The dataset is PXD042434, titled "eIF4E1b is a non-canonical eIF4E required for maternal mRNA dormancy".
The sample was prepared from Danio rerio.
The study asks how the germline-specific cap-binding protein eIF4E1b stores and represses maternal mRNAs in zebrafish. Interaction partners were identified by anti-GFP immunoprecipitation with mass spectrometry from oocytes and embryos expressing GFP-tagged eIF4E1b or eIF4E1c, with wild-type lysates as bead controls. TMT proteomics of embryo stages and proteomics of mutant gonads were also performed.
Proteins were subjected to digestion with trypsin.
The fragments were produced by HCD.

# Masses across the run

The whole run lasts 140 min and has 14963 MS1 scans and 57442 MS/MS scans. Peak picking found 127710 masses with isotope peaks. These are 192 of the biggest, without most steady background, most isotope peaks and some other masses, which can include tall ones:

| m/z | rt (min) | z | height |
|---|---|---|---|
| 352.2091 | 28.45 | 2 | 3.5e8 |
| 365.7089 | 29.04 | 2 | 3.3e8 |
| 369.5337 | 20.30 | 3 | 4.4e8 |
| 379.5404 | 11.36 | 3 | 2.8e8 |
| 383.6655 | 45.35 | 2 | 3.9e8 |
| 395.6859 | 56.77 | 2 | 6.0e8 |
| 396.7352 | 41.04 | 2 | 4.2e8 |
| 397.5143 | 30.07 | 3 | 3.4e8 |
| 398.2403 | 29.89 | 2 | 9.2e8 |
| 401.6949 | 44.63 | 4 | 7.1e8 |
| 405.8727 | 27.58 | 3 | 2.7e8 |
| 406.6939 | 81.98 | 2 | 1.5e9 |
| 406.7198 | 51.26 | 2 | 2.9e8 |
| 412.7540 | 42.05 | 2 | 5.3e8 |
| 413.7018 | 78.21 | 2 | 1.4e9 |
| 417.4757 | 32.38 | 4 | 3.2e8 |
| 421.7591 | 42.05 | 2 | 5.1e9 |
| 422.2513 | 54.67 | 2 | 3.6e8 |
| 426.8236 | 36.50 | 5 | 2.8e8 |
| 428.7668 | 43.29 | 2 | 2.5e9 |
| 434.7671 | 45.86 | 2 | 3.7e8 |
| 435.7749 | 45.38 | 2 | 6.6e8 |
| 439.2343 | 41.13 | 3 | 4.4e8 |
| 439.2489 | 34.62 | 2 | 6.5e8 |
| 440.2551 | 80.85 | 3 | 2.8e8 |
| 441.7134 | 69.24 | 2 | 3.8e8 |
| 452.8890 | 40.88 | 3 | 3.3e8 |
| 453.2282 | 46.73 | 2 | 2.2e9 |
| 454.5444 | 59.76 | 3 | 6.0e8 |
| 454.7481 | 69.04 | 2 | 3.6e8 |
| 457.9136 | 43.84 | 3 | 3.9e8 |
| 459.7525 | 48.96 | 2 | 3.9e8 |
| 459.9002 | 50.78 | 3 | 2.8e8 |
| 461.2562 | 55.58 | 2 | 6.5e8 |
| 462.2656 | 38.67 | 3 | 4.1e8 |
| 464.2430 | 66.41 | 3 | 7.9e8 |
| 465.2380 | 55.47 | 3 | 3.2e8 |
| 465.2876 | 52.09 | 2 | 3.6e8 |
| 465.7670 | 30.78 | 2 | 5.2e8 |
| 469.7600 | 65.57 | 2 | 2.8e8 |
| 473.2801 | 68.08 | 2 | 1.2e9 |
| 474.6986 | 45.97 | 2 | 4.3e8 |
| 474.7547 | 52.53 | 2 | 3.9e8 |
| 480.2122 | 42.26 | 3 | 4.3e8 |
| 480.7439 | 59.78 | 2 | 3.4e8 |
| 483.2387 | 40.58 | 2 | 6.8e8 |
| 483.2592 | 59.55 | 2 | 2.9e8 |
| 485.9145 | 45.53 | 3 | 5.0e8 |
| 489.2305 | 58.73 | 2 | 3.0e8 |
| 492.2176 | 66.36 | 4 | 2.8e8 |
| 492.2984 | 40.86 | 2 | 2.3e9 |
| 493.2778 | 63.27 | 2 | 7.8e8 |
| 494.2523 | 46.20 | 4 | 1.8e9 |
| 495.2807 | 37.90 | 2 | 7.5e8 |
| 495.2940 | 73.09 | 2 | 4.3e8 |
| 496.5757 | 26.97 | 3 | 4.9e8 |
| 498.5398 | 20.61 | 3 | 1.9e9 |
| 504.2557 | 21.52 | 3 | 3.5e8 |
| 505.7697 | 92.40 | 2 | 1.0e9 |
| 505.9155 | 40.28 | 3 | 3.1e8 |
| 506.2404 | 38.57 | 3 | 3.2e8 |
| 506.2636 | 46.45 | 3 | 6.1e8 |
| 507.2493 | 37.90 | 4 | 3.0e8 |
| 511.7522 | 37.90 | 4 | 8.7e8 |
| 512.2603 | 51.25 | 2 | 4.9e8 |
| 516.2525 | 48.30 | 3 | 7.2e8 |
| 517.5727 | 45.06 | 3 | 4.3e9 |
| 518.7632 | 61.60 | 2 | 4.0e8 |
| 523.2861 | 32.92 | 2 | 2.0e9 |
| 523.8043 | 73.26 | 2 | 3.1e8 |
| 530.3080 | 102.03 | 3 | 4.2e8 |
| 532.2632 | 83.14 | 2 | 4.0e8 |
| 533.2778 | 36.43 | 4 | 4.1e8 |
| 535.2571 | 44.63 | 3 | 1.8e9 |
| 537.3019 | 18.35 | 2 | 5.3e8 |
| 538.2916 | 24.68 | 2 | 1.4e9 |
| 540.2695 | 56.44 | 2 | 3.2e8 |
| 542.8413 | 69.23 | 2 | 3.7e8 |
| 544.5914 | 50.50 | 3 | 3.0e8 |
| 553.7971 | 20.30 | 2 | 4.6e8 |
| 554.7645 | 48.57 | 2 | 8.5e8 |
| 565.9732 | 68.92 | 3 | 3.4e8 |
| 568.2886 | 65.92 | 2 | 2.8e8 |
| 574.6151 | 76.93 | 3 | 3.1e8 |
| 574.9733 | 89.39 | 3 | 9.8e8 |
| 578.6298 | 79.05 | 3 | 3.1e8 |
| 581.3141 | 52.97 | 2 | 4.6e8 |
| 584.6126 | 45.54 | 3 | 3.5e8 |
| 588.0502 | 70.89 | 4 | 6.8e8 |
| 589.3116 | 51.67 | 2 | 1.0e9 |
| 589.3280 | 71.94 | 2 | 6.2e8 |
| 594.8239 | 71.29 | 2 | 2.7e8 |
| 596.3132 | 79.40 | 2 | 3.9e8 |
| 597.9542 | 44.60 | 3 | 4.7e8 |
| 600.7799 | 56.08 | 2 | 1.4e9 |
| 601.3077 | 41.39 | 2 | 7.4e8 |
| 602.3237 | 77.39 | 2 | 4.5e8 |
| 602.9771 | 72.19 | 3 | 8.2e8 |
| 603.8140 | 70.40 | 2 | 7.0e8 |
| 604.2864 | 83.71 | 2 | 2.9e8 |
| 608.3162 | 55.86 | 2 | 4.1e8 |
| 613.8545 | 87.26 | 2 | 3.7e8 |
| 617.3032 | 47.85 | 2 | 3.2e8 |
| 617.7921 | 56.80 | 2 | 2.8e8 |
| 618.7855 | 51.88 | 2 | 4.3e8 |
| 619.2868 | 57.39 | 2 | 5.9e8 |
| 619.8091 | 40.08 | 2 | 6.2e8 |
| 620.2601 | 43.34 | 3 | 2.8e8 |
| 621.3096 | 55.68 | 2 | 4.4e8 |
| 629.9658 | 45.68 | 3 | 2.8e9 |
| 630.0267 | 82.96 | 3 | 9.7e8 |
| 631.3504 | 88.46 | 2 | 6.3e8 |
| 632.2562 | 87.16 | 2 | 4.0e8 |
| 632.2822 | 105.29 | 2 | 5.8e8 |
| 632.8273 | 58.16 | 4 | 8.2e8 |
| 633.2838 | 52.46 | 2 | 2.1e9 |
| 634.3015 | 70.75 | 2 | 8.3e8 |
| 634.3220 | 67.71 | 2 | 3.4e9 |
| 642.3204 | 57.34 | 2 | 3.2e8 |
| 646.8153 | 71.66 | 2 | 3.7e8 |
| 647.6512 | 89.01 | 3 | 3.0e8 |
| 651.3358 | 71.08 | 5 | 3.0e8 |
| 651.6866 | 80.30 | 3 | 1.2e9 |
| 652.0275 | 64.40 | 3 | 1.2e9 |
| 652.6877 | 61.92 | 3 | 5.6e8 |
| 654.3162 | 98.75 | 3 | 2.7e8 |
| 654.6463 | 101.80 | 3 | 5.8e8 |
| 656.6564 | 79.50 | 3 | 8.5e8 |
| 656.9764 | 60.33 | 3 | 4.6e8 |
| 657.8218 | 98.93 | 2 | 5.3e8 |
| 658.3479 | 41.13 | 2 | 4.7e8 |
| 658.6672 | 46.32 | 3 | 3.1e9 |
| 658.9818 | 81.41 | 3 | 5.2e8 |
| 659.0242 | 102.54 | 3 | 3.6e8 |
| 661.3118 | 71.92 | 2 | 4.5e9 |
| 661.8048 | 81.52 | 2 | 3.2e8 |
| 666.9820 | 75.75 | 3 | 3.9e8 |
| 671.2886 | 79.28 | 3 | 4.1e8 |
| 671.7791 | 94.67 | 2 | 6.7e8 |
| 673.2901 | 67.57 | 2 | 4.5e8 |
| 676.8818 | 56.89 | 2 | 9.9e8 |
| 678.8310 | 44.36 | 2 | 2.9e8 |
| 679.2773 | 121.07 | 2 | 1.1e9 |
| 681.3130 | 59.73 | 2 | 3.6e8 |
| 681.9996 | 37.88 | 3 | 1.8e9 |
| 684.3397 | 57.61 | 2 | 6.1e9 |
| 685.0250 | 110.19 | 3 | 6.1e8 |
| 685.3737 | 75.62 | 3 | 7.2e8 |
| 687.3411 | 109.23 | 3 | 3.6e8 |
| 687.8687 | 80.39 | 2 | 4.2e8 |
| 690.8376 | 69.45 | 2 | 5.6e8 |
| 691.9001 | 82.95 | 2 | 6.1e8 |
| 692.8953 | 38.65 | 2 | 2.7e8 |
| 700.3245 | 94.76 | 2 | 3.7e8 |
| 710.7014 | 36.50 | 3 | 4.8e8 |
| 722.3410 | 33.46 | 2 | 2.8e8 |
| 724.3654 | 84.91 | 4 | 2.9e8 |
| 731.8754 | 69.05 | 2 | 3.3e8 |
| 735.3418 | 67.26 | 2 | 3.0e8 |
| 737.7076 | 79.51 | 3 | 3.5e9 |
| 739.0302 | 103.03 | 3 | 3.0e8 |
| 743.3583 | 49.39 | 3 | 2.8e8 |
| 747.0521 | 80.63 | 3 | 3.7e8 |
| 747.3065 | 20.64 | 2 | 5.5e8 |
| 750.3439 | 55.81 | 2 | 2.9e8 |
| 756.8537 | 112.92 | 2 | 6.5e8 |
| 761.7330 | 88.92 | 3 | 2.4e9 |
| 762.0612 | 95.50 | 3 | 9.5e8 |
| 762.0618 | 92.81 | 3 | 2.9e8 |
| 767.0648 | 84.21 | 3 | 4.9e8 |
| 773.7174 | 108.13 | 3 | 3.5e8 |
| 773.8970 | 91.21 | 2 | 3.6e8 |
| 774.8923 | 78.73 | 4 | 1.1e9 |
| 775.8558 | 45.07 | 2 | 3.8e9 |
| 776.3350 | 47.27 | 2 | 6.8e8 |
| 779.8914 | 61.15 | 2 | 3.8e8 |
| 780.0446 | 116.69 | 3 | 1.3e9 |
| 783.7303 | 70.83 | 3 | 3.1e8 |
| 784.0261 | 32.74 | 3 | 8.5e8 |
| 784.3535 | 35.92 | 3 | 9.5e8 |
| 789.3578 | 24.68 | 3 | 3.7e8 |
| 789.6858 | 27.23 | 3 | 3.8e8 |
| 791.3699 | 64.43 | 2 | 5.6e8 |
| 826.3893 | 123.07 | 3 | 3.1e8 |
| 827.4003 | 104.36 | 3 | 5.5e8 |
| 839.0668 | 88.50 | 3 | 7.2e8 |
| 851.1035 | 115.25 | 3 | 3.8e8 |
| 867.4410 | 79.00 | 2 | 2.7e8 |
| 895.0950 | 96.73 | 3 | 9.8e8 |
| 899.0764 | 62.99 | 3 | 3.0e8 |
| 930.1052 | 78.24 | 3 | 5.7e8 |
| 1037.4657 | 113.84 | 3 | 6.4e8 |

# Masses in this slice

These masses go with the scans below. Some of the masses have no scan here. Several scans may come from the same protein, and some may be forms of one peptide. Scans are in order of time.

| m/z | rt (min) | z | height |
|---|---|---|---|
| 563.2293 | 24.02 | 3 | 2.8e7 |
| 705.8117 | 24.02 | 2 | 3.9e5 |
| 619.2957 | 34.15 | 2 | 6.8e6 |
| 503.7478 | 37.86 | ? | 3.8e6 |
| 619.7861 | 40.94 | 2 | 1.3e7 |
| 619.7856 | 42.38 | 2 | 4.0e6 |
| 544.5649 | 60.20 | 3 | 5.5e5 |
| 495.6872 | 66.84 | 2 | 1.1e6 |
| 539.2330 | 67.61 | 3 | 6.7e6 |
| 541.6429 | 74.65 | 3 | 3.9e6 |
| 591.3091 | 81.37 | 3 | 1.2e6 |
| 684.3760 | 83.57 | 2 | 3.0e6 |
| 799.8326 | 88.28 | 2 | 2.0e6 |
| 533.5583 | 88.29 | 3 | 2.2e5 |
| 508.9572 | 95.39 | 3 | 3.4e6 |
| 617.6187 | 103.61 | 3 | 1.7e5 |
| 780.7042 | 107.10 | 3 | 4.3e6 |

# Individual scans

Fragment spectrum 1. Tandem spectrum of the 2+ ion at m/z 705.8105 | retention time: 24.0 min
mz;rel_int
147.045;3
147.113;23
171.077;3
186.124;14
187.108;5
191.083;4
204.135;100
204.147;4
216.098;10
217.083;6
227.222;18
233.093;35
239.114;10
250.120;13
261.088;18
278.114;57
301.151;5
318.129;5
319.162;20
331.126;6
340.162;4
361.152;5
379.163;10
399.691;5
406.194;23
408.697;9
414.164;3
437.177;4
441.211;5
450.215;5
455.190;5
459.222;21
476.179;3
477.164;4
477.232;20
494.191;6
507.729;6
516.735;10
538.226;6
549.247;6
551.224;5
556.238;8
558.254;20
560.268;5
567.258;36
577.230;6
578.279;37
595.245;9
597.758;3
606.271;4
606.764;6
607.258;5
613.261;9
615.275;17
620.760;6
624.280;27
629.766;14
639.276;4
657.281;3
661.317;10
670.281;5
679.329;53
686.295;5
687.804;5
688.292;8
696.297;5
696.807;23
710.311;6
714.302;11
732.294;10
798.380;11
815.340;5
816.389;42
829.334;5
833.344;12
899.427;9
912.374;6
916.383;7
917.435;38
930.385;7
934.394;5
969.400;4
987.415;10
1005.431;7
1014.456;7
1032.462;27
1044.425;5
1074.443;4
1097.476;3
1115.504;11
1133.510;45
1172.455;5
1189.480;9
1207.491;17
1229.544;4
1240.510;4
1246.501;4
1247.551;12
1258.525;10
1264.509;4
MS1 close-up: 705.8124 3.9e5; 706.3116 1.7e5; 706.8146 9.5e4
Best candidate: YNTDTHTTASDGK
Match confidence: very high
From: Protein angel homolog 1 (angel1, E7F7F7)
Labelled peaks: 147.113: y1 | 186.124: y2-H2O | 187.108: y2-NH3 | 204.135: y2 | 216.098: NT internal | 217.083: TD internal | 239.114: TH internal | 250.120: a2 | 261.088: b2-NH3 | 278.114: b2 | 301.151: y3-H2O | 318.129: TDT internal | 319.162: y3 | 331.126: NTD internal | 340.162: THT internal | 361.152: b3-H2O | 379.163: b3 | 399.691: y8-H2O++ | 406.194: y4 | 408.697: y8++ | 441.211: THTT internal | 450.215: y9-H2O++ | 455.190: TDTH internal | 459.222: y9++ | 476.179: b4-H2O | 477.164: b4-NH3 | 477.232: y5 | 494.191: b4 | 507.729: y10-H2O++ | 516.735: y10++ | 538.226: b10-NH3++ | 558.254: y11-H2O++ | 560.268: y6-H2O | 567.258: y11++ | 577.230: b5-H2O | 578.279: y6 | 615.275: y12-H2O++ | 624.280: y12++ | 661.317: y7-H2O | 679.329: y7 | 696.807: precursor-H2O++ | 732.294: b6 | 798.380: y8-H2O | 815.340: b7-H2O | 816.389: y8 | 833.344: b7 | 899.427: y9-H2O | 916.383: b8-H2O | 917.435: y9 | 934.394: b8 | 987.415: b9-H2O | 1005.431: b9 | 1014.456: y10-H2O | 1032.462: y10 | 1074.443: b10-H2O | 1115.504: y11-H2O | 1133.510: y11 | 1189.480: b11-H2O | 1207.491: b11 | 1229.544: y12-H2O | 1246.501: b12-H2O | 1247.551: y12 | 1264.509: b12

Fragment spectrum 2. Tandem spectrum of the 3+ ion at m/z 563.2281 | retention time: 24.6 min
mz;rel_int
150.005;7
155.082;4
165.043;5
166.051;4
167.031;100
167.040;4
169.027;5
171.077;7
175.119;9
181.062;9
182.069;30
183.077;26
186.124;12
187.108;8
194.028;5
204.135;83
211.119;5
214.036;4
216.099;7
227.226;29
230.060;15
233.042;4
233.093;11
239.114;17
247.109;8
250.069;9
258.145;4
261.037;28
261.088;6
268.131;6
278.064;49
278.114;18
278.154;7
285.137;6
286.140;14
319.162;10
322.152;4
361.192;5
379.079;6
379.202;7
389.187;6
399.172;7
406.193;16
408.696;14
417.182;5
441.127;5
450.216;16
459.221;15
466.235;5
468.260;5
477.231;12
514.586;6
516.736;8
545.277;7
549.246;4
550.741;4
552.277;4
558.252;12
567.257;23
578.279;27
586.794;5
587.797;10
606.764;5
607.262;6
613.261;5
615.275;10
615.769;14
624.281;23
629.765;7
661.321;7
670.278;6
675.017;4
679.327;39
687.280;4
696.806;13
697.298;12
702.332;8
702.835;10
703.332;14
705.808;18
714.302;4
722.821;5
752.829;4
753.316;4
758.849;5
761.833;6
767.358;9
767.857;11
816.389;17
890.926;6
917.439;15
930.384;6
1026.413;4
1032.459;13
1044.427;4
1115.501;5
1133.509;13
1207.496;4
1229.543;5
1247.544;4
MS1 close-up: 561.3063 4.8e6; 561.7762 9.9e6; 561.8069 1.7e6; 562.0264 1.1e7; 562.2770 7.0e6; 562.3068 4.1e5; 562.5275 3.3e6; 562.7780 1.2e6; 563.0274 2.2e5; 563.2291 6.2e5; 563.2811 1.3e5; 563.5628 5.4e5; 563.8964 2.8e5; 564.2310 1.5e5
Compared with scan 1, the neutral mass is about 277.06 Da heavier. The two peak together, so the shorter may have broken off the longer in the ion source. The peaks in common include that scan's y9, y9++, y10, y10++, y11, y11++, y12 and y12++.
Best candidate: C[+45.9877]QYNTDTHTTASDGK
Match confidence: high
From: Protein angel homolog 1 (angel1, E7F7F7)
Labelled peaks: 186.124: y2-H2O | 187.108: y2-NH3 | 204.135: y2 | 211.119: TH-CO internal | 216.099: NT internal | 239.114: TH internal | 250.069: a2 | 261.037: b2-NH3 | 278.064: b2 | 278.114: YN internal | 319.162: y3 | 406.193: y4 | 408.696: y8++ | 441.127: b3 | 450.216: y9-H2O++ | 459.221: y9++ | 477.231: y5 | 516.736: y10++ | 558.252: y11-H2O++ | 567.257: y11++ | 578.279: y6 | 615.275: y12-H2O++ | 615.769: y12-NH3++ | 624.281: y12++ | 661.321: y7-H2O | 679.327: y7 | 696.806: y13-H2O++ | 697.298: y13-NH3++ | 705.808: y13++ | 816.389: y8 | 917.439: y9 | 1032.459: y10 | 1115.501: y11-H2O | 1133.509: y11 | 1229.543: y12-H2O | 1247.544: y12

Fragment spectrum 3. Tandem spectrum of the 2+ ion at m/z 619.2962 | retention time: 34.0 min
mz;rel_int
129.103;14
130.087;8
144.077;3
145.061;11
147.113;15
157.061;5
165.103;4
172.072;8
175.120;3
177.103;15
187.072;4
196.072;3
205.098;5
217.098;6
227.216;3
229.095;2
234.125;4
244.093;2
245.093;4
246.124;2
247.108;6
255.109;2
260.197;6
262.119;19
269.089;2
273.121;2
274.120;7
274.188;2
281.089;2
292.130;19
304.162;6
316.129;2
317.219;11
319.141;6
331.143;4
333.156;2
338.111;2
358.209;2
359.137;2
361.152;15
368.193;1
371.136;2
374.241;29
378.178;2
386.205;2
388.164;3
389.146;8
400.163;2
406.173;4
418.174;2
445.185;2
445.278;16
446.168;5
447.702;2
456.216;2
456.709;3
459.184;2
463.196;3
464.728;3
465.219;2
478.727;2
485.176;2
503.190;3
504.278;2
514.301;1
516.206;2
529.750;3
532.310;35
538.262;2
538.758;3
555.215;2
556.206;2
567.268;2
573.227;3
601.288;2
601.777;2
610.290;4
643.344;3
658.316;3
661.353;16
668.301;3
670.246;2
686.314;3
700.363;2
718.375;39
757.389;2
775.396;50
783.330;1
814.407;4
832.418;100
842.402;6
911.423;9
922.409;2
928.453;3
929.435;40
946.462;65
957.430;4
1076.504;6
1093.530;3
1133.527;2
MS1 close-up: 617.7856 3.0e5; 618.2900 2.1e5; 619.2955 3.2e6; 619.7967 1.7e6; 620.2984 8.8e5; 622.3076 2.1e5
Best candidate: SGFNGGGESAGGLK
Match confidence: very high
From: Protein angel homolog 1 (angel1, E7F7F7)
Labelled peaks: 129.103: y1-H2O | 130.087: y1-NH3 | 144.077: NG-CO internal | 145.061: b2 | 147.113: y1 | 172.072: NG internal | 177.103: GF-CO internal | 187.072: GE internal | 205.098: GF internal | 229.095: NGG internal | 234.125: FN-CO internal | 244.093: GGE internal | 260.197: y2 | 262.119: FN internal | 273.121: SAGG internal | 274.120: b3-H2O | 292.130: b3 | 317.219: y3 | 319.141: GFN internal | 374.241: y4 | 378.178: a4 | 388.164: b4-H2O | 389.146: b4-NH3 | 406.173: b4 | 445.185: b5-H2O | 445.278: y5 | 446.168: b5-NH3 | 463.196: b5 | 464.728: y11-H2O++ | 465.219: y11-NH3++ | 503.190: b6-NH3 | 514.301: y6-H2O | 532.310: y6 | 538.262: y12-H2O++ | 538.758: y12-NH3++ | 567.268: y13-NH3++ | 610.290: precursor-H2O++ | 643.344: y7-H2O | 661.353: y7 | 700.363: y8-H2O | 718.375: y8 | 757.389: y9-H2O | 775.396: y9 | 814.407: y10-H2O | 832.418: y10 | 928.453: y11-H2O | 929.435: y11-NH3 | 946.462: y11 | 1076.504: y12-NH3 | 1093.530: y12 | 1133.527: y13-NH3

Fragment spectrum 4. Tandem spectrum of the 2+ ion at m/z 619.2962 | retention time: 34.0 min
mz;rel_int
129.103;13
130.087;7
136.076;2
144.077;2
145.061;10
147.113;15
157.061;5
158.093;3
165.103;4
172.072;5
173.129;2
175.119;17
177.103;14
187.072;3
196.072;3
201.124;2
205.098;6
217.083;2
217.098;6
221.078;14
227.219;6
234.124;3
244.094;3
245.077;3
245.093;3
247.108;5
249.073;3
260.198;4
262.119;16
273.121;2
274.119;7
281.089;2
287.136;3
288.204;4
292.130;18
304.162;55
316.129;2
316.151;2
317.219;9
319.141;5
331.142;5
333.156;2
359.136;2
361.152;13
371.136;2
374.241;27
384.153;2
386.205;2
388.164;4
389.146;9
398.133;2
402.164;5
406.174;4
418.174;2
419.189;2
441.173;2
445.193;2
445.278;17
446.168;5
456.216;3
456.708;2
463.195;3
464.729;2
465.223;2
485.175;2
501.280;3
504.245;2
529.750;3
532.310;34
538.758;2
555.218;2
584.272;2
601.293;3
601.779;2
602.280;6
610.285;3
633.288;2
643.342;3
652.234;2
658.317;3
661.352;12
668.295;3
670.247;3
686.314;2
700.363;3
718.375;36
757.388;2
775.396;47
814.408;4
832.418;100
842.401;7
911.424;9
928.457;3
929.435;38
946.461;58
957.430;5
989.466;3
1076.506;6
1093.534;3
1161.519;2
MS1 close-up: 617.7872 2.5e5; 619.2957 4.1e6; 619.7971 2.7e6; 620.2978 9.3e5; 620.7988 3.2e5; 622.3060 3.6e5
Same precursor as scan 3 and at about the same time. Recurring here: scan 3's y5, y6, y7, y8, y9, y10, y11 and y12.
Best candidate: SGFNGGGESAGGLK
Match confidence: very high
From: Protein angel homolog 1 (angel1, E7F7F7)
Labelled peaks: 129.103: y1-H2O | 130.087: y1-NH3 | 144.077: NG-CO internal | 145.061: b2 | 147.113: y1 | 172.072: NG internal | 177.103: GF-CO internal | 187.072: GE internal | 205.098: GF internal | 217.083: ES internal | 234.124: FN-CO internal | 244.094: GGE internal | 260.198: y2 | 262.119: FN internal | 273.121: SAGG internal | 274.119: b3-H2O | 292.130: b3 | 317.219: y3 | 319.141: GFN internal | 374.241: y4 | 388.164: b4-H2O | 389.146: b4-NH3 | 406.174: b4 | 445.278: y5 | 446.168: b5-NH3 | 463.195: b5 | 464.729: y11-H2O++ | 465.223: y11-NH3++ | 532.310: y6 | 538.758: y12-NH3++ | 610.285: precursor-H2O++ | 643.342: y7-H2O | 661.352: y7 | 700.363: y8-H2O | 718.375: y8 | 757.388: y9-H2O | 775.396: y9 | 814.408: y10-H2O | 832.418: y10 | 928.457: y11-H2O | 929.435: y11-NH3 | 946.461: y11 | 1076.506: y12-NH3 | 1093.534: y12

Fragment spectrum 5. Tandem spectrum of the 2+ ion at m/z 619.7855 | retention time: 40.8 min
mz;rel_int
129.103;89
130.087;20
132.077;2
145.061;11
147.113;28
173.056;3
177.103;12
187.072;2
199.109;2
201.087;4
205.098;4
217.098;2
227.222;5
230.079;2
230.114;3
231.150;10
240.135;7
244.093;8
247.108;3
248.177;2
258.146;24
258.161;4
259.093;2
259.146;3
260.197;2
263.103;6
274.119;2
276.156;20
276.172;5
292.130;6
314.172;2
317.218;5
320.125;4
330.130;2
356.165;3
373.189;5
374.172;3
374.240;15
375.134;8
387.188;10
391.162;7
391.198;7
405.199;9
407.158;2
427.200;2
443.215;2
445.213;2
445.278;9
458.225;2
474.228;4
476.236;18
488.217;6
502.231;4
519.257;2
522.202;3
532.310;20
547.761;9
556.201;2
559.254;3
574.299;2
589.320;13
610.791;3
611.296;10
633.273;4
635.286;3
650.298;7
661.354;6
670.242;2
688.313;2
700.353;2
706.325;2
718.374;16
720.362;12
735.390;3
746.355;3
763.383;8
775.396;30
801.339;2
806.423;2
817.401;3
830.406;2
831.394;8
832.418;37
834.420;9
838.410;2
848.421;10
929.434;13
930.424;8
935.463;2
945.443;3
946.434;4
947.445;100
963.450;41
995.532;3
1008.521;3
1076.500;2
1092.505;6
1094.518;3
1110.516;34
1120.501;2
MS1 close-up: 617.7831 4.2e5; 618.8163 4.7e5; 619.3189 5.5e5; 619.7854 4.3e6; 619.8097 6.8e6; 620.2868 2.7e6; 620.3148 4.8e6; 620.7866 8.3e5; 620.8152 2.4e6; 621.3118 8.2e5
Against scan 3, this peptide measures about 0.98 Da heavier. The peaks in common include that scan's y3, y4, y5, y6, y7, y8, y9 and y10. Shifted by that mass: that scan's b4 to 407.158, y11 to 947.445, y12 to 1094.518.
Best candidate: SGFN(deam)GGGESAGGLK
Match confidence: very high
From: Protein angel homolog 1 (angel1, E7F7F7)
Labelled peaks: 129.103: y1-H2O | 130.087: y1-NH3 | 145.061: b2 | 147.113: y1 | 230.079: N(deam)GG internal | 244.093: GGE internal | 260.197: y2 | 274.119: b3-H2O | 292.130: b3 | 317.218: y3 | 320.125: GFN(deam) internal | 374.240: y4 | 407.158: b4 | 445.278: y5 | 474.228: y11++ | 532.310: y6 | 547.761: y12++ | 661.354: y7 | 718.374: y8 | 775.396: y9 | 832.418: y10 | 929.434: y11-H2O | 930.424: y11-NH3 | 947.445: y11 | 1076.500: y12-H2O | 1094.518: y12

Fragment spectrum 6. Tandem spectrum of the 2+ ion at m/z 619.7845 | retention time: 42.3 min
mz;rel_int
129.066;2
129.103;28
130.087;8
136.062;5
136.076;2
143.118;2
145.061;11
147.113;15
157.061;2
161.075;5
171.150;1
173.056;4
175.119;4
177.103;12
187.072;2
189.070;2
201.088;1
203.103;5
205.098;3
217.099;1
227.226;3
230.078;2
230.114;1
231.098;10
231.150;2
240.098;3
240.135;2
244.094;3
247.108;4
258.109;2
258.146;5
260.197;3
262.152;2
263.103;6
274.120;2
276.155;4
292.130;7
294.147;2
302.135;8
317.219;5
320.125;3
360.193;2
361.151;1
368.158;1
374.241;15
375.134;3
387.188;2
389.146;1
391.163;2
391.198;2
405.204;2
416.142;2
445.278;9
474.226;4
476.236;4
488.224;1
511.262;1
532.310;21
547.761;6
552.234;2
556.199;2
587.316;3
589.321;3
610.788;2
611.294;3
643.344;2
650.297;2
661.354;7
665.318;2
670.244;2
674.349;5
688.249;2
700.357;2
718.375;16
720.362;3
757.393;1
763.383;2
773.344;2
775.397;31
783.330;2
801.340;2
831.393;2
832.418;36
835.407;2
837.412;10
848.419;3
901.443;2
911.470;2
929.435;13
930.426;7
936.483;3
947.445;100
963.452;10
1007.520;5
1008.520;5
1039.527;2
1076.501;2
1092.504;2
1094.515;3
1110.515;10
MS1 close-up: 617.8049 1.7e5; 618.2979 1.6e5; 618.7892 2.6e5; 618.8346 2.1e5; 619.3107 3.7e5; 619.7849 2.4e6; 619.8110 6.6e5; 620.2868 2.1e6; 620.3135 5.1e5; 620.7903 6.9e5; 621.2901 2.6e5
Same precursor as scan 5, but 2 min later. Shared peaks include that scan's y7, y8, y9, y10, y11, y11++, y12 and y12++.
Best candidate: SGFN(deam)GGGESAGGLK
Match confidence: very high
From: Protein angel homolog 1 (angel1, E7F7F7)
Labelled peaks: 129.066: AG internal | 129.103: y1-H2O | 130.087: y1-NH3 | 145.061: b2 | 147.113: y1 | 173.056: N(deam)G internal | 177.103: GF-CO internal | 187.072: GE internal | 205.098: GF internal | 230.078: N(deam)GG internal | 244.094: GGE internal | 260.197: y2 | 263.103: FN(deam) internal | 274.120: b3-H2O | 292.130: b3 | 317.219: y3 | 320.125: GFN(deam) internal | 374.241: y4 | 389.146: b4-H2O | 445.278: y5 | 474.226: y11++ | 532.310: y6 | 547.761: y12++ | 610.788: precursor-H2O++ | 611.294: precursor-H2O++ isotope | 643.344: y7-H2O | 661.354: y7 | 718.375: y8 | 757.393: y9-H2O | 775.397: y9 | 832.418: y10 | 929.435: y11-H2O | 930.426: y11-NH3 | 947.445: y11 | 1076.501: y12-H2O | 1094.515: y12

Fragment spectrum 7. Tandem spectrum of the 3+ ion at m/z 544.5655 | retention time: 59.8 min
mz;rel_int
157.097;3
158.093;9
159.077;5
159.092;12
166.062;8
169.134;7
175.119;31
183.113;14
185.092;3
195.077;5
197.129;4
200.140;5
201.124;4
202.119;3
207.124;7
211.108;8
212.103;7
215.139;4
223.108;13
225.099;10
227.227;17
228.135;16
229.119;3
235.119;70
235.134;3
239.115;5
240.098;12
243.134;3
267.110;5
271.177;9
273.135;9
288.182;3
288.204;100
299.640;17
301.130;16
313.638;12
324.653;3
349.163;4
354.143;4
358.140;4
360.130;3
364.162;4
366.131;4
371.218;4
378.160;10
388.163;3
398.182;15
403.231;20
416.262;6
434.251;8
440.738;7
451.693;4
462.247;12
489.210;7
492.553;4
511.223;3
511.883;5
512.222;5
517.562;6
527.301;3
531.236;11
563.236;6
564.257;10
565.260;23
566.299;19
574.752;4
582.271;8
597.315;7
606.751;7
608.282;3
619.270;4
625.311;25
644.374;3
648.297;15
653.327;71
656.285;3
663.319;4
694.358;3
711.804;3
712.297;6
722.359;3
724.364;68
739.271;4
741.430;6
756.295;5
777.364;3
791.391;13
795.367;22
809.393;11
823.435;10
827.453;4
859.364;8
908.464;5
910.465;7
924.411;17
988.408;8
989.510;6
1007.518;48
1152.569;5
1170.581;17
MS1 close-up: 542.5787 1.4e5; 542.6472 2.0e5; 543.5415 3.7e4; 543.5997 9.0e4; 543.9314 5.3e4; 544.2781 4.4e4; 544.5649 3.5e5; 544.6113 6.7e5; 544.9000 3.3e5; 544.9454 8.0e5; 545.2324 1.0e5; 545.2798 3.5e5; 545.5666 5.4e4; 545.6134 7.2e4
Best candidate: QQYSHEFM[+15.9949]C[+45.9877]QLR
Match confidence: high
From: Protein angel homolog 1 (angel1, E7F7F7)
Labelled peaks: 158.093: y1-NH3 | 175.119: y1 | 239.115: b2-H2O | 240.098: b2-NH3 | 271.177: y2-NH3 | 288.204: y2 | 313.638: b5-H2O++ | 354.143: SHE internal | 378.160: b6-H2O++ | 388.163: YSH internal | 416.262: y3 | 451.693: b7-H2O++ | 489.210: b4-H2O | 531.236: y8-CH4SO++ | 563.236: y8++ | 565.260: y4 | 574.752: y9-CH4SO++ | 606.751: y9++ | 648.297: y5-CH4SO | 712.297: y5 | 756.295: b6-NH3 | 795.367: y6-CH4SO | 859.364: y6 | 924.411: y7-CH4SO | 988.408: y7
Looks chimeric with: INPHYPSVASYDLR/3 at m/z 544.61, with 228.135: b2 | 403.231: y3 | 462.247: b4 | 625.311: b5 | 653.327: y5 | 722.359: b6 | 724.364: y6 | 809.393: b7 | 823.435: y7 | 908.464: b8 | 910.465: y8 | 1007.518: y9 | 1170.581: y10

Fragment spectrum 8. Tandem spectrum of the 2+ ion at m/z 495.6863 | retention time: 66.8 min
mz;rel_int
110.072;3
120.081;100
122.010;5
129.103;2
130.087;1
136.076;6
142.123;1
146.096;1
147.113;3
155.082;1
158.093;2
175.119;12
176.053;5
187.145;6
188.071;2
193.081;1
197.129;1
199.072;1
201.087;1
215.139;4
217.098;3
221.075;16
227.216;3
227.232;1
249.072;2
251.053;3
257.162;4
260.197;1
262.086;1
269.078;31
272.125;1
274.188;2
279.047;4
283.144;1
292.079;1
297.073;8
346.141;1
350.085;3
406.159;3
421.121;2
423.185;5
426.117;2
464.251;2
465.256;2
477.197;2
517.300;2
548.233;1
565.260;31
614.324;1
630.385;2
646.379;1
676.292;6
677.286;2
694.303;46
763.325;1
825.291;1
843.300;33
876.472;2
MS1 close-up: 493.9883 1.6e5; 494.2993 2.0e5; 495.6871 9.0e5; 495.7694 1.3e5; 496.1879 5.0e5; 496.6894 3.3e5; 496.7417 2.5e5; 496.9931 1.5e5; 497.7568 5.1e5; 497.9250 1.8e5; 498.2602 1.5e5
Best candidate: FC[+45.9877]EAAC[+45.9877]VR
Match confidence: high
From: Protein angel homolog 1 (angel1, E7F7F7)
Labelled peaks: 120.081: immonium F | 158.093: y1-NH3 | 175.119: y1 | 201.087: EA internal | 249.072: C[+45.9877]V internal | 251.053: C[+45.9877]E-CO internal | 257.162: y2-NH3 | 269.078: a2 | 272.125: EAA internal | 274.188: y2 | 279.047: C[+45.9877]E internal | 292.079: AAC[+45.9877] internal | 297.073: b2 | 350.085: C[+45.9877]EA internal | 406.159: y3-NH3 | 421.121: C[+45.9877]EAA internal | 423.185: y3 | 426.117: b3 | 477.197: y4-NH3 | 548.233: y5-NH3 | 565.260: y5 | 676.292: y6-H2O | 694.303: y6 | 825.291: y7-H2O | 843.300: y7

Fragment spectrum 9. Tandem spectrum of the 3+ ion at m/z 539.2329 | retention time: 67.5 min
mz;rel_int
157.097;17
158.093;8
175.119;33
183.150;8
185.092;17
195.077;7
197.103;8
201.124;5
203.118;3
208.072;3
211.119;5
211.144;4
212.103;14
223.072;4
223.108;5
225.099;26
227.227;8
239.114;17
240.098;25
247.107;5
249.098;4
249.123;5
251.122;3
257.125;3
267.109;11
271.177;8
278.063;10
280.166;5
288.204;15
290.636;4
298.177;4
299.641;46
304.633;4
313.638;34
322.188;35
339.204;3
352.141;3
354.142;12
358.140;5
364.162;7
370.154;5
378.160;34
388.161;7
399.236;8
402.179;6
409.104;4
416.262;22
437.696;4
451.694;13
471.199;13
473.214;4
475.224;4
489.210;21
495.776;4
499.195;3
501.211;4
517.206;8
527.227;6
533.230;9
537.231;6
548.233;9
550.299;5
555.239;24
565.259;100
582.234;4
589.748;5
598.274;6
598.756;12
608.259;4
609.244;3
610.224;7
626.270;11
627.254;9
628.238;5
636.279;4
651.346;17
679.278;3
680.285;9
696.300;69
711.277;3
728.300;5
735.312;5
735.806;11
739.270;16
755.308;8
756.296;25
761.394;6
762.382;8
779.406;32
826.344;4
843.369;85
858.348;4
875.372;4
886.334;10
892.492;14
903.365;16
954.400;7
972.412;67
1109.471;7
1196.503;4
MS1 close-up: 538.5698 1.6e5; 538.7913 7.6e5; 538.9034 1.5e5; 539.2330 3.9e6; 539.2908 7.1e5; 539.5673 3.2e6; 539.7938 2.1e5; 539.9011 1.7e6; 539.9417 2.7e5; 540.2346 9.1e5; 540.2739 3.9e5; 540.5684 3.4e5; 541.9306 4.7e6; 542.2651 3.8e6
Against scan 7, this peptide measures about 16.00 Da lighter. The peaks in common include scan 7's y1, y2, y3 and y4. Shifted by that mass, divided by the ion's charge: scan 7's y5 to 696.300, y6 to 843.369, y7 to 972.412, y8++ to 555.239, y9++ to 598.756.
Best candidate: QQYSHEFMC[+45.9877]QLR
Match confidence: high
From: Protein angel homolog 1 (angel1, E7F7F7)
Labelled peaks: 158.093: y1-NH3 | 175.119: y1 | 197.103: SH-CO internal | 225.099: SH internal | 239.114: b2-H2O | 240.098: b2-NH3 | 249.098: HE-H2O internal | 257.125: b2 | 267.109: HE internal | 271.177: y2-NH3 | 278.063: C[+45.9877]Q internal | 288.204: y2 | 313.638: b5-H2O++ | 354.142: SHE internal | 370.154: YSH-H2O internal | 378.160: b6-H2O++ | 388.161: YSH internal | 399.236: y3-NH3 | 402.179: b3-H2O | 409.104: MC[+45.9877]Q internal | 416.262: y3 | 451.694: b7-H2O++ | 489.210: b4-H2O | 501.211: SHEF internal | 517.206: YSHE internal | 533.230: precursor-H2O+++ | 548.233: y4-NH3 | 555.239: y8++ | 565.259: y4 | 589.748: y9-H2O++ | 598.756: y9++ | 626.270: b5-H2O | 627.254: b5-NH3 | 679.278: y5-NH3 | 680.285: y10++ | 696.300: y5 | 735.312: y11-H2O++ | 735.806: y11-NH3++ | 755.308: b6-H2O | 756.296: b6-NH3 | 826.344: y6-NH3 | 843.369: y6 | 903.365: b7-NH3 | 954.400: y7-H2O | 972.412: y7 | 1109.471: y8 | 1196.503: y9
Looks chimeric with: SPIQTLDFR/2 at m/z 538.79, with 185.092: b2 | 298.177: b3 | 322.188: y2 | 550.299: y4 | 651.346: y5 | 779.406: y6 | 892.492: y7

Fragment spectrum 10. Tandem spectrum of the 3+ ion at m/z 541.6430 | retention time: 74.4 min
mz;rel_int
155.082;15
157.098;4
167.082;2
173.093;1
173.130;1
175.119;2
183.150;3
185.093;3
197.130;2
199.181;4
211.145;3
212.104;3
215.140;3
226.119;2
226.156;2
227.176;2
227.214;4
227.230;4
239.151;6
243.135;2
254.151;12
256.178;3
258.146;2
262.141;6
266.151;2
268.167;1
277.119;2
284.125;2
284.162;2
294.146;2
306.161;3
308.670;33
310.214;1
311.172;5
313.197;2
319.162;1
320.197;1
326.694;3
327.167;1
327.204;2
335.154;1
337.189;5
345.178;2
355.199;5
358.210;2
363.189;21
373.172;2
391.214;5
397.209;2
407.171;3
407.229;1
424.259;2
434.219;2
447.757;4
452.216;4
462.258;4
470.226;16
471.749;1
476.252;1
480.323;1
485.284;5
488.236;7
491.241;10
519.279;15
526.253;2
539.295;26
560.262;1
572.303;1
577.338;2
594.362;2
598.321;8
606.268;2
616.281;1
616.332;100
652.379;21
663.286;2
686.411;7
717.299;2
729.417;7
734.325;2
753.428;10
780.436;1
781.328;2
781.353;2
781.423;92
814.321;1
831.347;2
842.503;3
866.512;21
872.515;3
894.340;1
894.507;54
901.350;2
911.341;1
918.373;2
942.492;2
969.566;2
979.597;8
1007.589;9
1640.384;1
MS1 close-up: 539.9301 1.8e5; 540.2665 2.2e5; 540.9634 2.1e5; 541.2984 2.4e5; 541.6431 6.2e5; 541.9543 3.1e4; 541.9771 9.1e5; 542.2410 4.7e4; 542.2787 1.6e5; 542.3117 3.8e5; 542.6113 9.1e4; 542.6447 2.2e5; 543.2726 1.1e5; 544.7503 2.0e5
Best candidate: VRPADLELIPGVTDK
Match confidence: very high
From: Protein angel homolog 1 (angel1, E7F7F7)
Labelled peaks: 155.082: PG internal | 157.098: GV internal | 173.093: y3-H2O++ | 183.150: IP-CO internal | 199.181: LI-CO internal | 211.145: IP internal | 215.140: LE-CO internal | 227.176: LI internal | 239.151: b2-NH3 | 243.135: LE internal | 254.151: PGV internal | 256.178: b2 | 258.146: GVT internal | 262.141: y2 | 268.167: IPG internal | 284.125: PAD internal | 308.670: y6++ | 326.694: b6++ | 345.178: y3-H2O | 355.199: PGVT internal | 363.189: y3 | 373.172: GVTD internal | 391.214: b7++ | 397.209: PADL internal | 447.757: b8++ | 462.258: y4 | 470.226: PGVTD internal | 519.279: y5 | 526.253: PADLE internal | 539.295: b5 | 598.321: y6-H2O | 616.332: y6 | 652.379: b6 | 729.417: y7 | 753.428: y14-H2O++ | 781.423: b7 | 842.503: y8 | 866.512: a8 | 894.507: b8 | 979.597: a9 | 1007.589: b9

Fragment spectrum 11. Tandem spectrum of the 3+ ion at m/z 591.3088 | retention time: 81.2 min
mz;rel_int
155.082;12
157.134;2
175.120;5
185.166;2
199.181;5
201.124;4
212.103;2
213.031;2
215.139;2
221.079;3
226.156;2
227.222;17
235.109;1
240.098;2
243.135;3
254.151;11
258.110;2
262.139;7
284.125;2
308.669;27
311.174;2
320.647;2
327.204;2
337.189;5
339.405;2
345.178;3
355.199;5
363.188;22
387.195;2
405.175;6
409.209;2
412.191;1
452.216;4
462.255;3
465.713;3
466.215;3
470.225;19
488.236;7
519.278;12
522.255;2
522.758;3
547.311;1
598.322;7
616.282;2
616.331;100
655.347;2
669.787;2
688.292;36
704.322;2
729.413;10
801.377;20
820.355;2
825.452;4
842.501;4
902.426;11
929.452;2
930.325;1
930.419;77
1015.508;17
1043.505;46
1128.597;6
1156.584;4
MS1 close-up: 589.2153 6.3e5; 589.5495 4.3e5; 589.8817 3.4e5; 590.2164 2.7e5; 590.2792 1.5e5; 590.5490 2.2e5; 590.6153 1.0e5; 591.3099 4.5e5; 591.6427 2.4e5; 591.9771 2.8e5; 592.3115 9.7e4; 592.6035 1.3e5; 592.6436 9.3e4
Relative to scan 10, this peptide measures about 149.00 Da heavier. Recurring here: that scan's y2, y3, y4, y5, y6, y6++, y7 and y8. Moved by the same mass, divided by the ion's charge: scan 10's b2 to 405.175 (b3 here), b5 to 688.292 (b6 here), b6 to 801.377 (b7 here), b7 to 930.419 (b8 here), b7++ to 465.713 (b8++ here).
Best candidate: C[+45.9877]VRPADLELIPGVTDK
Match confidence: high
From: Protein angel homolog 1 (angel1, E7F7F7)
Labelled peaks: 155.082: PG internal | 201.124: VT internal | 215.139: LE-CO internal | 221.079: a2 | 243.135: LE internal | 254.151: PGV internal | 262.139: y2 | 284.125: PAD internal | 308.669: y6++ | 345.178: y3-H2O | 355.199: PGVT internal | 363.188: y3 | 405.175: b3 | 462.255: y4 | 465.713: b8++ | 466.215: b8++ isotope | 470.225: PGVTD internal | 519.278: y5 | 522.255: b9++ | 522.758: b9++ isotope | 598.322: y6-H2O | 616.331: y6 | 688.292: b6 | 729.413: y7 | 801.377: b7 | 842.501: y8 | 902.426: a8 | 930.419: b8 | 1015.508: a9 | 1043.505: b9 | 1128.597: a10 | 1156.584: b10

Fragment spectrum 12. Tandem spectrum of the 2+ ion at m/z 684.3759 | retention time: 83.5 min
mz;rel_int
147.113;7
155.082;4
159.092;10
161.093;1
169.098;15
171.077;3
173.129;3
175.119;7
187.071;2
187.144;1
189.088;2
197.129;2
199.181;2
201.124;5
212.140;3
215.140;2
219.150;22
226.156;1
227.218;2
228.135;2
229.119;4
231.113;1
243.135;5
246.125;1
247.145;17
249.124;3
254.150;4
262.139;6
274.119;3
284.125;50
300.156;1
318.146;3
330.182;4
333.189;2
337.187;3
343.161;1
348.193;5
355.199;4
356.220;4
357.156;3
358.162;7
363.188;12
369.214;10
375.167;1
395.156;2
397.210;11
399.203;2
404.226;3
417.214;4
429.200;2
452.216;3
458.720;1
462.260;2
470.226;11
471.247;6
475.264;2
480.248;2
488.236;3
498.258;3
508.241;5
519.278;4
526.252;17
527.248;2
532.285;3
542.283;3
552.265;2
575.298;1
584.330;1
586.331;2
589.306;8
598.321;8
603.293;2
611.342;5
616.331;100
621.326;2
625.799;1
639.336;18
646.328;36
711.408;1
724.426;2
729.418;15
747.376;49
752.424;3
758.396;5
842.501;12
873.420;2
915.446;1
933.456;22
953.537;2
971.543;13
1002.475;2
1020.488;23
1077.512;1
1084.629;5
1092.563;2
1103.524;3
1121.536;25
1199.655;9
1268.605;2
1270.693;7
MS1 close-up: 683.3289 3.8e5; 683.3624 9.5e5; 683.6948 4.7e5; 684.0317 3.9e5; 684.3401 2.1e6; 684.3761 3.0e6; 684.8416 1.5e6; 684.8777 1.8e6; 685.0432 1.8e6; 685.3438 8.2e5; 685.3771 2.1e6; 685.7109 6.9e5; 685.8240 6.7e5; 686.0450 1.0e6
Relative to scan 10, the neutral mass is about 255.17 Da lighter. Recurring here: scan 10's y2, y3, y4, y5, y6, y7 and y8. Shifted by that mass: scan 10's b5 to 284.125 (b3 here), b6 to 397.210 (b4 here), b7 to 526.252 (b5 here), b8 to 639.336 (b6 here), b9 to 752.424 (b7 here).
Best candidate: PADLELIPGVTDK
Match confidence: very high
From: Protein angel homolog 1 (angel1, E7F7F7)
Labelled peaks: 147.113: y1 | 155.082: PG internal | 169.098: b2 | 173.129: VT-CO internal | 187.071: AD internal | 201.124: VT internal | 215.140: LE-CO internal | 229.119: DL internal | 243.135: LE internal | 254.150: PGV internal | 262.139: y2 | 284.125: b3 | 300.156: y6-NH3++ | 355.199: PGVT internal | 356.220: LEL internal | 358.162: DLE internal | 363.188: y3 | 369.214: a4 | 397.210: b4 | 429.200: ADLE internal | 462.260: y4 | 470.226: PGVTD internal | 471.247: DLEL internal | 498.258: a5 | 508.241: b5-H2O | 519.278: y5 | 526.252: b5 | 598.321: y6-H2O | 611.342: a6 | 616.331: y6 | 621.326: b6-H2O | 639.336: b6 | 711.408: y7-H2O | 724.426: a7 | 729.418: y7 | 752.424: b7 | 842.501: y8 | 953.537: y9-H2O | 971.543: y9 | 1084.629: y10 | 1199.655: y11 | 1270.693: y12

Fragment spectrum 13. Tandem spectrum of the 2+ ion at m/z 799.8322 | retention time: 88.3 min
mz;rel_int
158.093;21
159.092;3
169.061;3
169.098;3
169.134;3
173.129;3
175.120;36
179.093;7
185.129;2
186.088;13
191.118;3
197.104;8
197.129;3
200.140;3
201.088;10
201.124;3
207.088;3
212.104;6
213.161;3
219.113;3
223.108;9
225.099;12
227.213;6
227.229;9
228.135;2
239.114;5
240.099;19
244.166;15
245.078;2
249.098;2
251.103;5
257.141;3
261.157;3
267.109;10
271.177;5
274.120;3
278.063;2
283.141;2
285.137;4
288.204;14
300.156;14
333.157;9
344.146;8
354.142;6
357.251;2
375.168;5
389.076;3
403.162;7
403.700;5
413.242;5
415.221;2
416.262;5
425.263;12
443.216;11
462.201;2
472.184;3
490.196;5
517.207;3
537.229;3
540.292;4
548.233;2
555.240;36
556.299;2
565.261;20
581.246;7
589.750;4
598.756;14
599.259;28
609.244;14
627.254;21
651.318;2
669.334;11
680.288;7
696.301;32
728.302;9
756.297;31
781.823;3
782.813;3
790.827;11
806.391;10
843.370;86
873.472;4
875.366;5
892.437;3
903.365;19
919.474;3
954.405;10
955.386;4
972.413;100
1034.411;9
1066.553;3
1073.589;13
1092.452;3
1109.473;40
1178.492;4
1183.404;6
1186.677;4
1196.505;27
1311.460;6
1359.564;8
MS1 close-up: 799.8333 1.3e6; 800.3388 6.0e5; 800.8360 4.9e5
Relative to scan 9, this peptide measures about 17.03 Da lighter. The peaks in common include scan 9's y5, y6, y7, y8, y8++, y9, y9++ and y10++. Moved by the same mass: scan 9's b2 to 240.099.
Best candidate: [-17.0265]-QQYSHEFMC[+45.9877]QLR
Match confidence: high
From: Protein angel homolog 1 (angel1, E7F7F7)
Labelled peaks: 158.093: y1-NH3 | 175.120: y1 | 197.104: SH-CO internal | 207.088: SH-H2O internal | 212.104: a2 | 223.108: YS-CO internal | 225.099: SH internal | 239.114: HE-CO internal | 240.099: b2 | 249.098: HE-H2O internal | 251.103: YS internal | 267.109: HE internal | 271.177: y2-NH3 | 278.063: C[+45.9877]Q internal | 288.204: y2 | 354.142: SHE internal | 375.168: a3 | 403.162: b3 | 416.262: y3 | 462.201: a4 | 472.184: b4-H2O | 490.196: b4 | 517.207: YSHE internal | 548.233: y4-NH3 | 555.240: y8++ | 565.261: y4 | 589.750: y9-H2O++ | 598.756: y9++ | 599.259: a5 | 609.244: b5-H2O | 627.254: b5 | 680.288: y10++ | 696.301: y5 | 728.302: a6 | 756.297: b6 | 790.827: precursor-H2O++ | 843.370: y6 | 875.366: a7 | 903.365: b7 | 954.405: y7-H2O | 955.386: y7-NH3 | 972.413: y7 | 1034.411: b8 | 1092.452: y8-NH3 | 1109.473: y8 | 1178.492: y9-H2O | 1183.404: b9 | 1196.505: y9 | 1311.460: b10 | 1359.564: y10

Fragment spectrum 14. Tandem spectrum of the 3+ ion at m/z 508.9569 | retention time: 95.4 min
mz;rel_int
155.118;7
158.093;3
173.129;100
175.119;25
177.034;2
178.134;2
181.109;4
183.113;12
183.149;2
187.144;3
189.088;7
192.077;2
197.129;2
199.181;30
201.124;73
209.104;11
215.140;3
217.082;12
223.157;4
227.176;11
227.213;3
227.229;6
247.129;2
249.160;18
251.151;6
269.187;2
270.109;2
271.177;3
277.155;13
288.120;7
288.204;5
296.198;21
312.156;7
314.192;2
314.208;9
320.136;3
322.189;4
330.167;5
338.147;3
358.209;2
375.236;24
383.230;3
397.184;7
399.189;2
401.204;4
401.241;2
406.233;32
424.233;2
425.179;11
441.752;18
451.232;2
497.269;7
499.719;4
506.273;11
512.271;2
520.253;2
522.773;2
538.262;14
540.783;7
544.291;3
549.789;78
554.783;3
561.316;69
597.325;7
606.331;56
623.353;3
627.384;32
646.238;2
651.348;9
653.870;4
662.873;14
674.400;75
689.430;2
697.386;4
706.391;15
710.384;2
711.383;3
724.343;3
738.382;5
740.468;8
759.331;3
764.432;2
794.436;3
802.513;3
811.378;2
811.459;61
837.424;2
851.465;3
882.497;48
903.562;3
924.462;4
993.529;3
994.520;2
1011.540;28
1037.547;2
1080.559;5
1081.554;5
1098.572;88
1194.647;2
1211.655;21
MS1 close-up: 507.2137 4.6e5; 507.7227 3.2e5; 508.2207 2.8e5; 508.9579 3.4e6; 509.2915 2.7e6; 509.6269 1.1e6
Best candidate: LSLLSEAHLWSLR
Match confidence: very high
From: Protein angel homolog 1 (angel1, E7F7F7)
Labelled peaks: 158.093: y1-NH3 | 173.129: a2 | 175.119: y1 | 181.109: AH-CO internal | 183.113: b2-H2O | 189.088: SE-CO internal | 199.181: LL-CO internal | 201.124: b2 | 209.104: AH internal | 217.082: SE internal | 223.157: HL-CO internal | 227.176: LL internal | 251.151: HL internal | 270.109: SEA-H2O internal | 271.177: y2-NH3 | 288.120: SEA internal | 288.204: y2 | 296.198: b3-H2O | 312.156: LSE-H2O internal | 314.208: b3 | 320.136: EAH-H2O internal | 322.189: AHL internal | 330.167: LSE internal | 338.147: EAH internal | 358.209: y3-NH3 | 375.236: y3 | 401.204: LSEA internal | 401.241: SLLS internal | 406.233: y6++ | 425.179: SEAH internal | 441.752: y7++ | 451.232: EAHL internal | 497.269: y8-H2O++ | 506.273: y8++ | 540.783: y9-H2O++ | 544.291: y4-NH3 | 549.789: y9++ | 561.316: y4 | 597.325: y10-H2O++ | 606.331: y10++ | 653.870: y11-H2O++ | 662.873: y11++ | 674.400: y5 | 697.386: y12-H2O++ | 706.391: y12++ | 794.436: y6-NH3 | 811.459: y6 | 851.465: b8 | 882.497: y7 | 993.529: y8-H2O | 994.520: y8-NH3 | 1011.540: y8 | 1080.559: y9-H2O | 1081.554: y9-NH3 | 1098.572: y9 | 1211.655: y10

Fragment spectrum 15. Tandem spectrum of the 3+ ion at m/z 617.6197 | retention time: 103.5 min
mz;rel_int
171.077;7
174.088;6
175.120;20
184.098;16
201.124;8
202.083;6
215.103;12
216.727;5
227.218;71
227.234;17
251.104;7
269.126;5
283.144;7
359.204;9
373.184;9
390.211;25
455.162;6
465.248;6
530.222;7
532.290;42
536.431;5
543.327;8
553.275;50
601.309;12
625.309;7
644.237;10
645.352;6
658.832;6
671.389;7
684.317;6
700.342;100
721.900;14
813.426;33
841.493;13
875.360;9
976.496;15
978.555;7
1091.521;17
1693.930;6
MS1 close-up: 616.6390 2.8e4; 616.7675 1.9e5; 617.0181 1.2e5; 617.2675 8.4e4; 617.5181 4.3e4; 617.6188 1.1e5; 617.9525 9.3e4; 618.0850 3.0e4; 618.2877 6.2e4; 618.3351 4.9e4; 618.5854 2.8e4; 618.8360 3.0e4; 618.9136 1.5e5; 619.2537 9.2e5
Best candidate: NSEGAAMVDYIFYSQR
Match confidence: very high
From: Protein angel homolog 1 (angel1, E7F7F7)
Labelled peaks: 174.088: a2 | 175.120: y1 | 202.083: b2 | 215.103: VD internal | 251.104: YS internal | 373.184: y3-NH3 | 390.211: y3 | 530.222: b6 | 553.275: y4 | 644.237: b7-NH3 | 700.342: y5 | 813.426: y6 | 875.360: b9 | 976.496: y7 | 1091.521: y8

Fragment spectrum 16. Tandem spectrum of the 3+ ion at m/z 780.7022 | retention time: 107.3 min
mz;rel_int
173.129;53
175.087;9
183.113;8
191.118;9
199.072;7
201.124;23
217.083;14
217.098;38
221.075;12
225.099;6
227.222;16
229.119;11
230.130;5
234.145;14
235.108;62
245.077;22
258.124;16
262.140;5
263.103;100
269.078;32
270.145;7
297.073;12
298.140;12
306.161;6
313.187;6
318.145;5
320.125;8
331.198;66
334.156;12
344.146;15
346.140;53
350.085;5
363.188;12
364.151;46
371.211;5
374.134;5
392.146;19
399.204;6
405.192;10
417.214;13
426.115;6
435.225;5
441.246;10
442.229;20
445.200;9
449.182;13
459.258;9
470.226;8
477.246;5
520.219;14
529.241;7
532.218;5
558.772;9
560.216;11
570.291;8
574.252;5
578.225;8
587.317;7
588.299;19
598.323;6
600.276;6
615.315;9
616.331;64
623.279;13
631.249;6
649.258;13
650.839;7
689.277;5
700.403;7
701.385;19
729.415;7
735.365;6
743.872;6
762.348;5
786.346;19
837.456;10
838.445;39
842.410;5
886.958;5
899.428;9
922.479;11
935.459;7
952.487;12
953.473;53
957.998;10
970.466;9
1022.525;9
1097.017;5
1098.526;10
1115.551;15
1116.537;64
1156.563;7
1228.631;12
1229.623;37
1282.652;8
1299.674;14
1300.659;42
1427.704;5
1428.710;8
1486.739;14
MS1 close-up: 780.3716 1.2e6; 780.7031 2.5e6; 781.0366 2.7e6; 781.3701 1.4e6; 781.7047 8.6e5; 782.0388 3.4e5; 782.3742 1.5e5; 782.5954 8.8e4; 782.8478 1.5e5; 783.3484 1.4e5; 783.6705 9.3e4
Best candidate: FC[+45.9877]EAAC[+45.9877]VRPADLELIPGVTDK at M+1
Match confidence: low
From: Protein angel homolog 1 (angel1, E7F7F7), if the peptide is right
Labelled peaks: 262.140: y2 | 269.078: a2 | 297.073: b2 | 363.188: y3 | 426.115: b3 | 598.323: y6-H2O | 616.331: y6 | 729.415: y7

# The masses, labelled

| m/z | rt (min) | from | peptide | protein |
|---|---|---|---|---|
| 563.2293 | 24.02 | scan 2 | C[+45.9877]QYNTDTHTTASDGK | angel1 |
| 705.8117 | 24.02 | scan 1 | YNTDTHTTASDGK | angel1 |
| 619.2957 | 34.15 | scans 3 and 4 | SGFNGGGESAGGLK | angel1 |
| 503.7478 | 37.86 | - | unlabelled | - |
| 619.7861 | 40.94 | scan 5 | SGFN(deam)GGGESAGGLK | angel1 |
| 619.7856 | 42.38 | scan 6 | SGFN(deam)GGGESAGGLK | angel1 |
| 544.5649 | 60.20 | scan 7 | QQYSHEFM[+15.9949]C[+45.9877]QLR | angel1 |
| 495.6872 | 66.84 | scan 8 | FC[+45.9877]EAAC[+45.9877]VR | angel1 |
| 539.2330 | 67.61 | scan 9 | QQYSHEFMC[+45.9877]QLR | angel1 |
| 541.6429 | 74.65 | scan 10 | VRPADLELIPGVTDK | angel1 |
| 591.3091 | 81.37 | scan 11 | C[+45.9877]VRPADLELIPGVTDK | angel1 |
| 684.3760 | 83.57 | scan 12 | PADLELIPGVTDK | angel1 |
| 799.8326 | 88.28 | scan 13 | [-17.0265]-QQYSHEFMC[+45.9877]QLR | angel1 |
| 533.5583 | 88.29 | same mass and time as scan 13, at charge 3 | [-17.0265]-QQYSHEFMC[+45.9877]QLR | angel1 |
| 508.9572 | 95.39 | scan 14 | LSLLSEAHLWSLR | angel1 |
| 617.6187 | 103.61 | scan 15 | NSEGAAMVDYIFYSQR | angel1 |
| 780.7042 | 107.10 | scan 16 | FC[+45.9877]EAAC[+45.9877]VRPADLELIPGVTDK at M+1 (uncertain) | angel1, if the peptide is right |

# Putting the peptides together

- Scans 1, 2, 3, 4, 5, 6, 7, 8, 9, 10, 11, 12, 13, 14 and 15: 10 peptides of Protein angel homolog 1 (angel1, E7F7F7). These scans cover residues 505-552, 594-609, 612-625 and 630-642 of its 667 residues. Scan 16 may belong here too.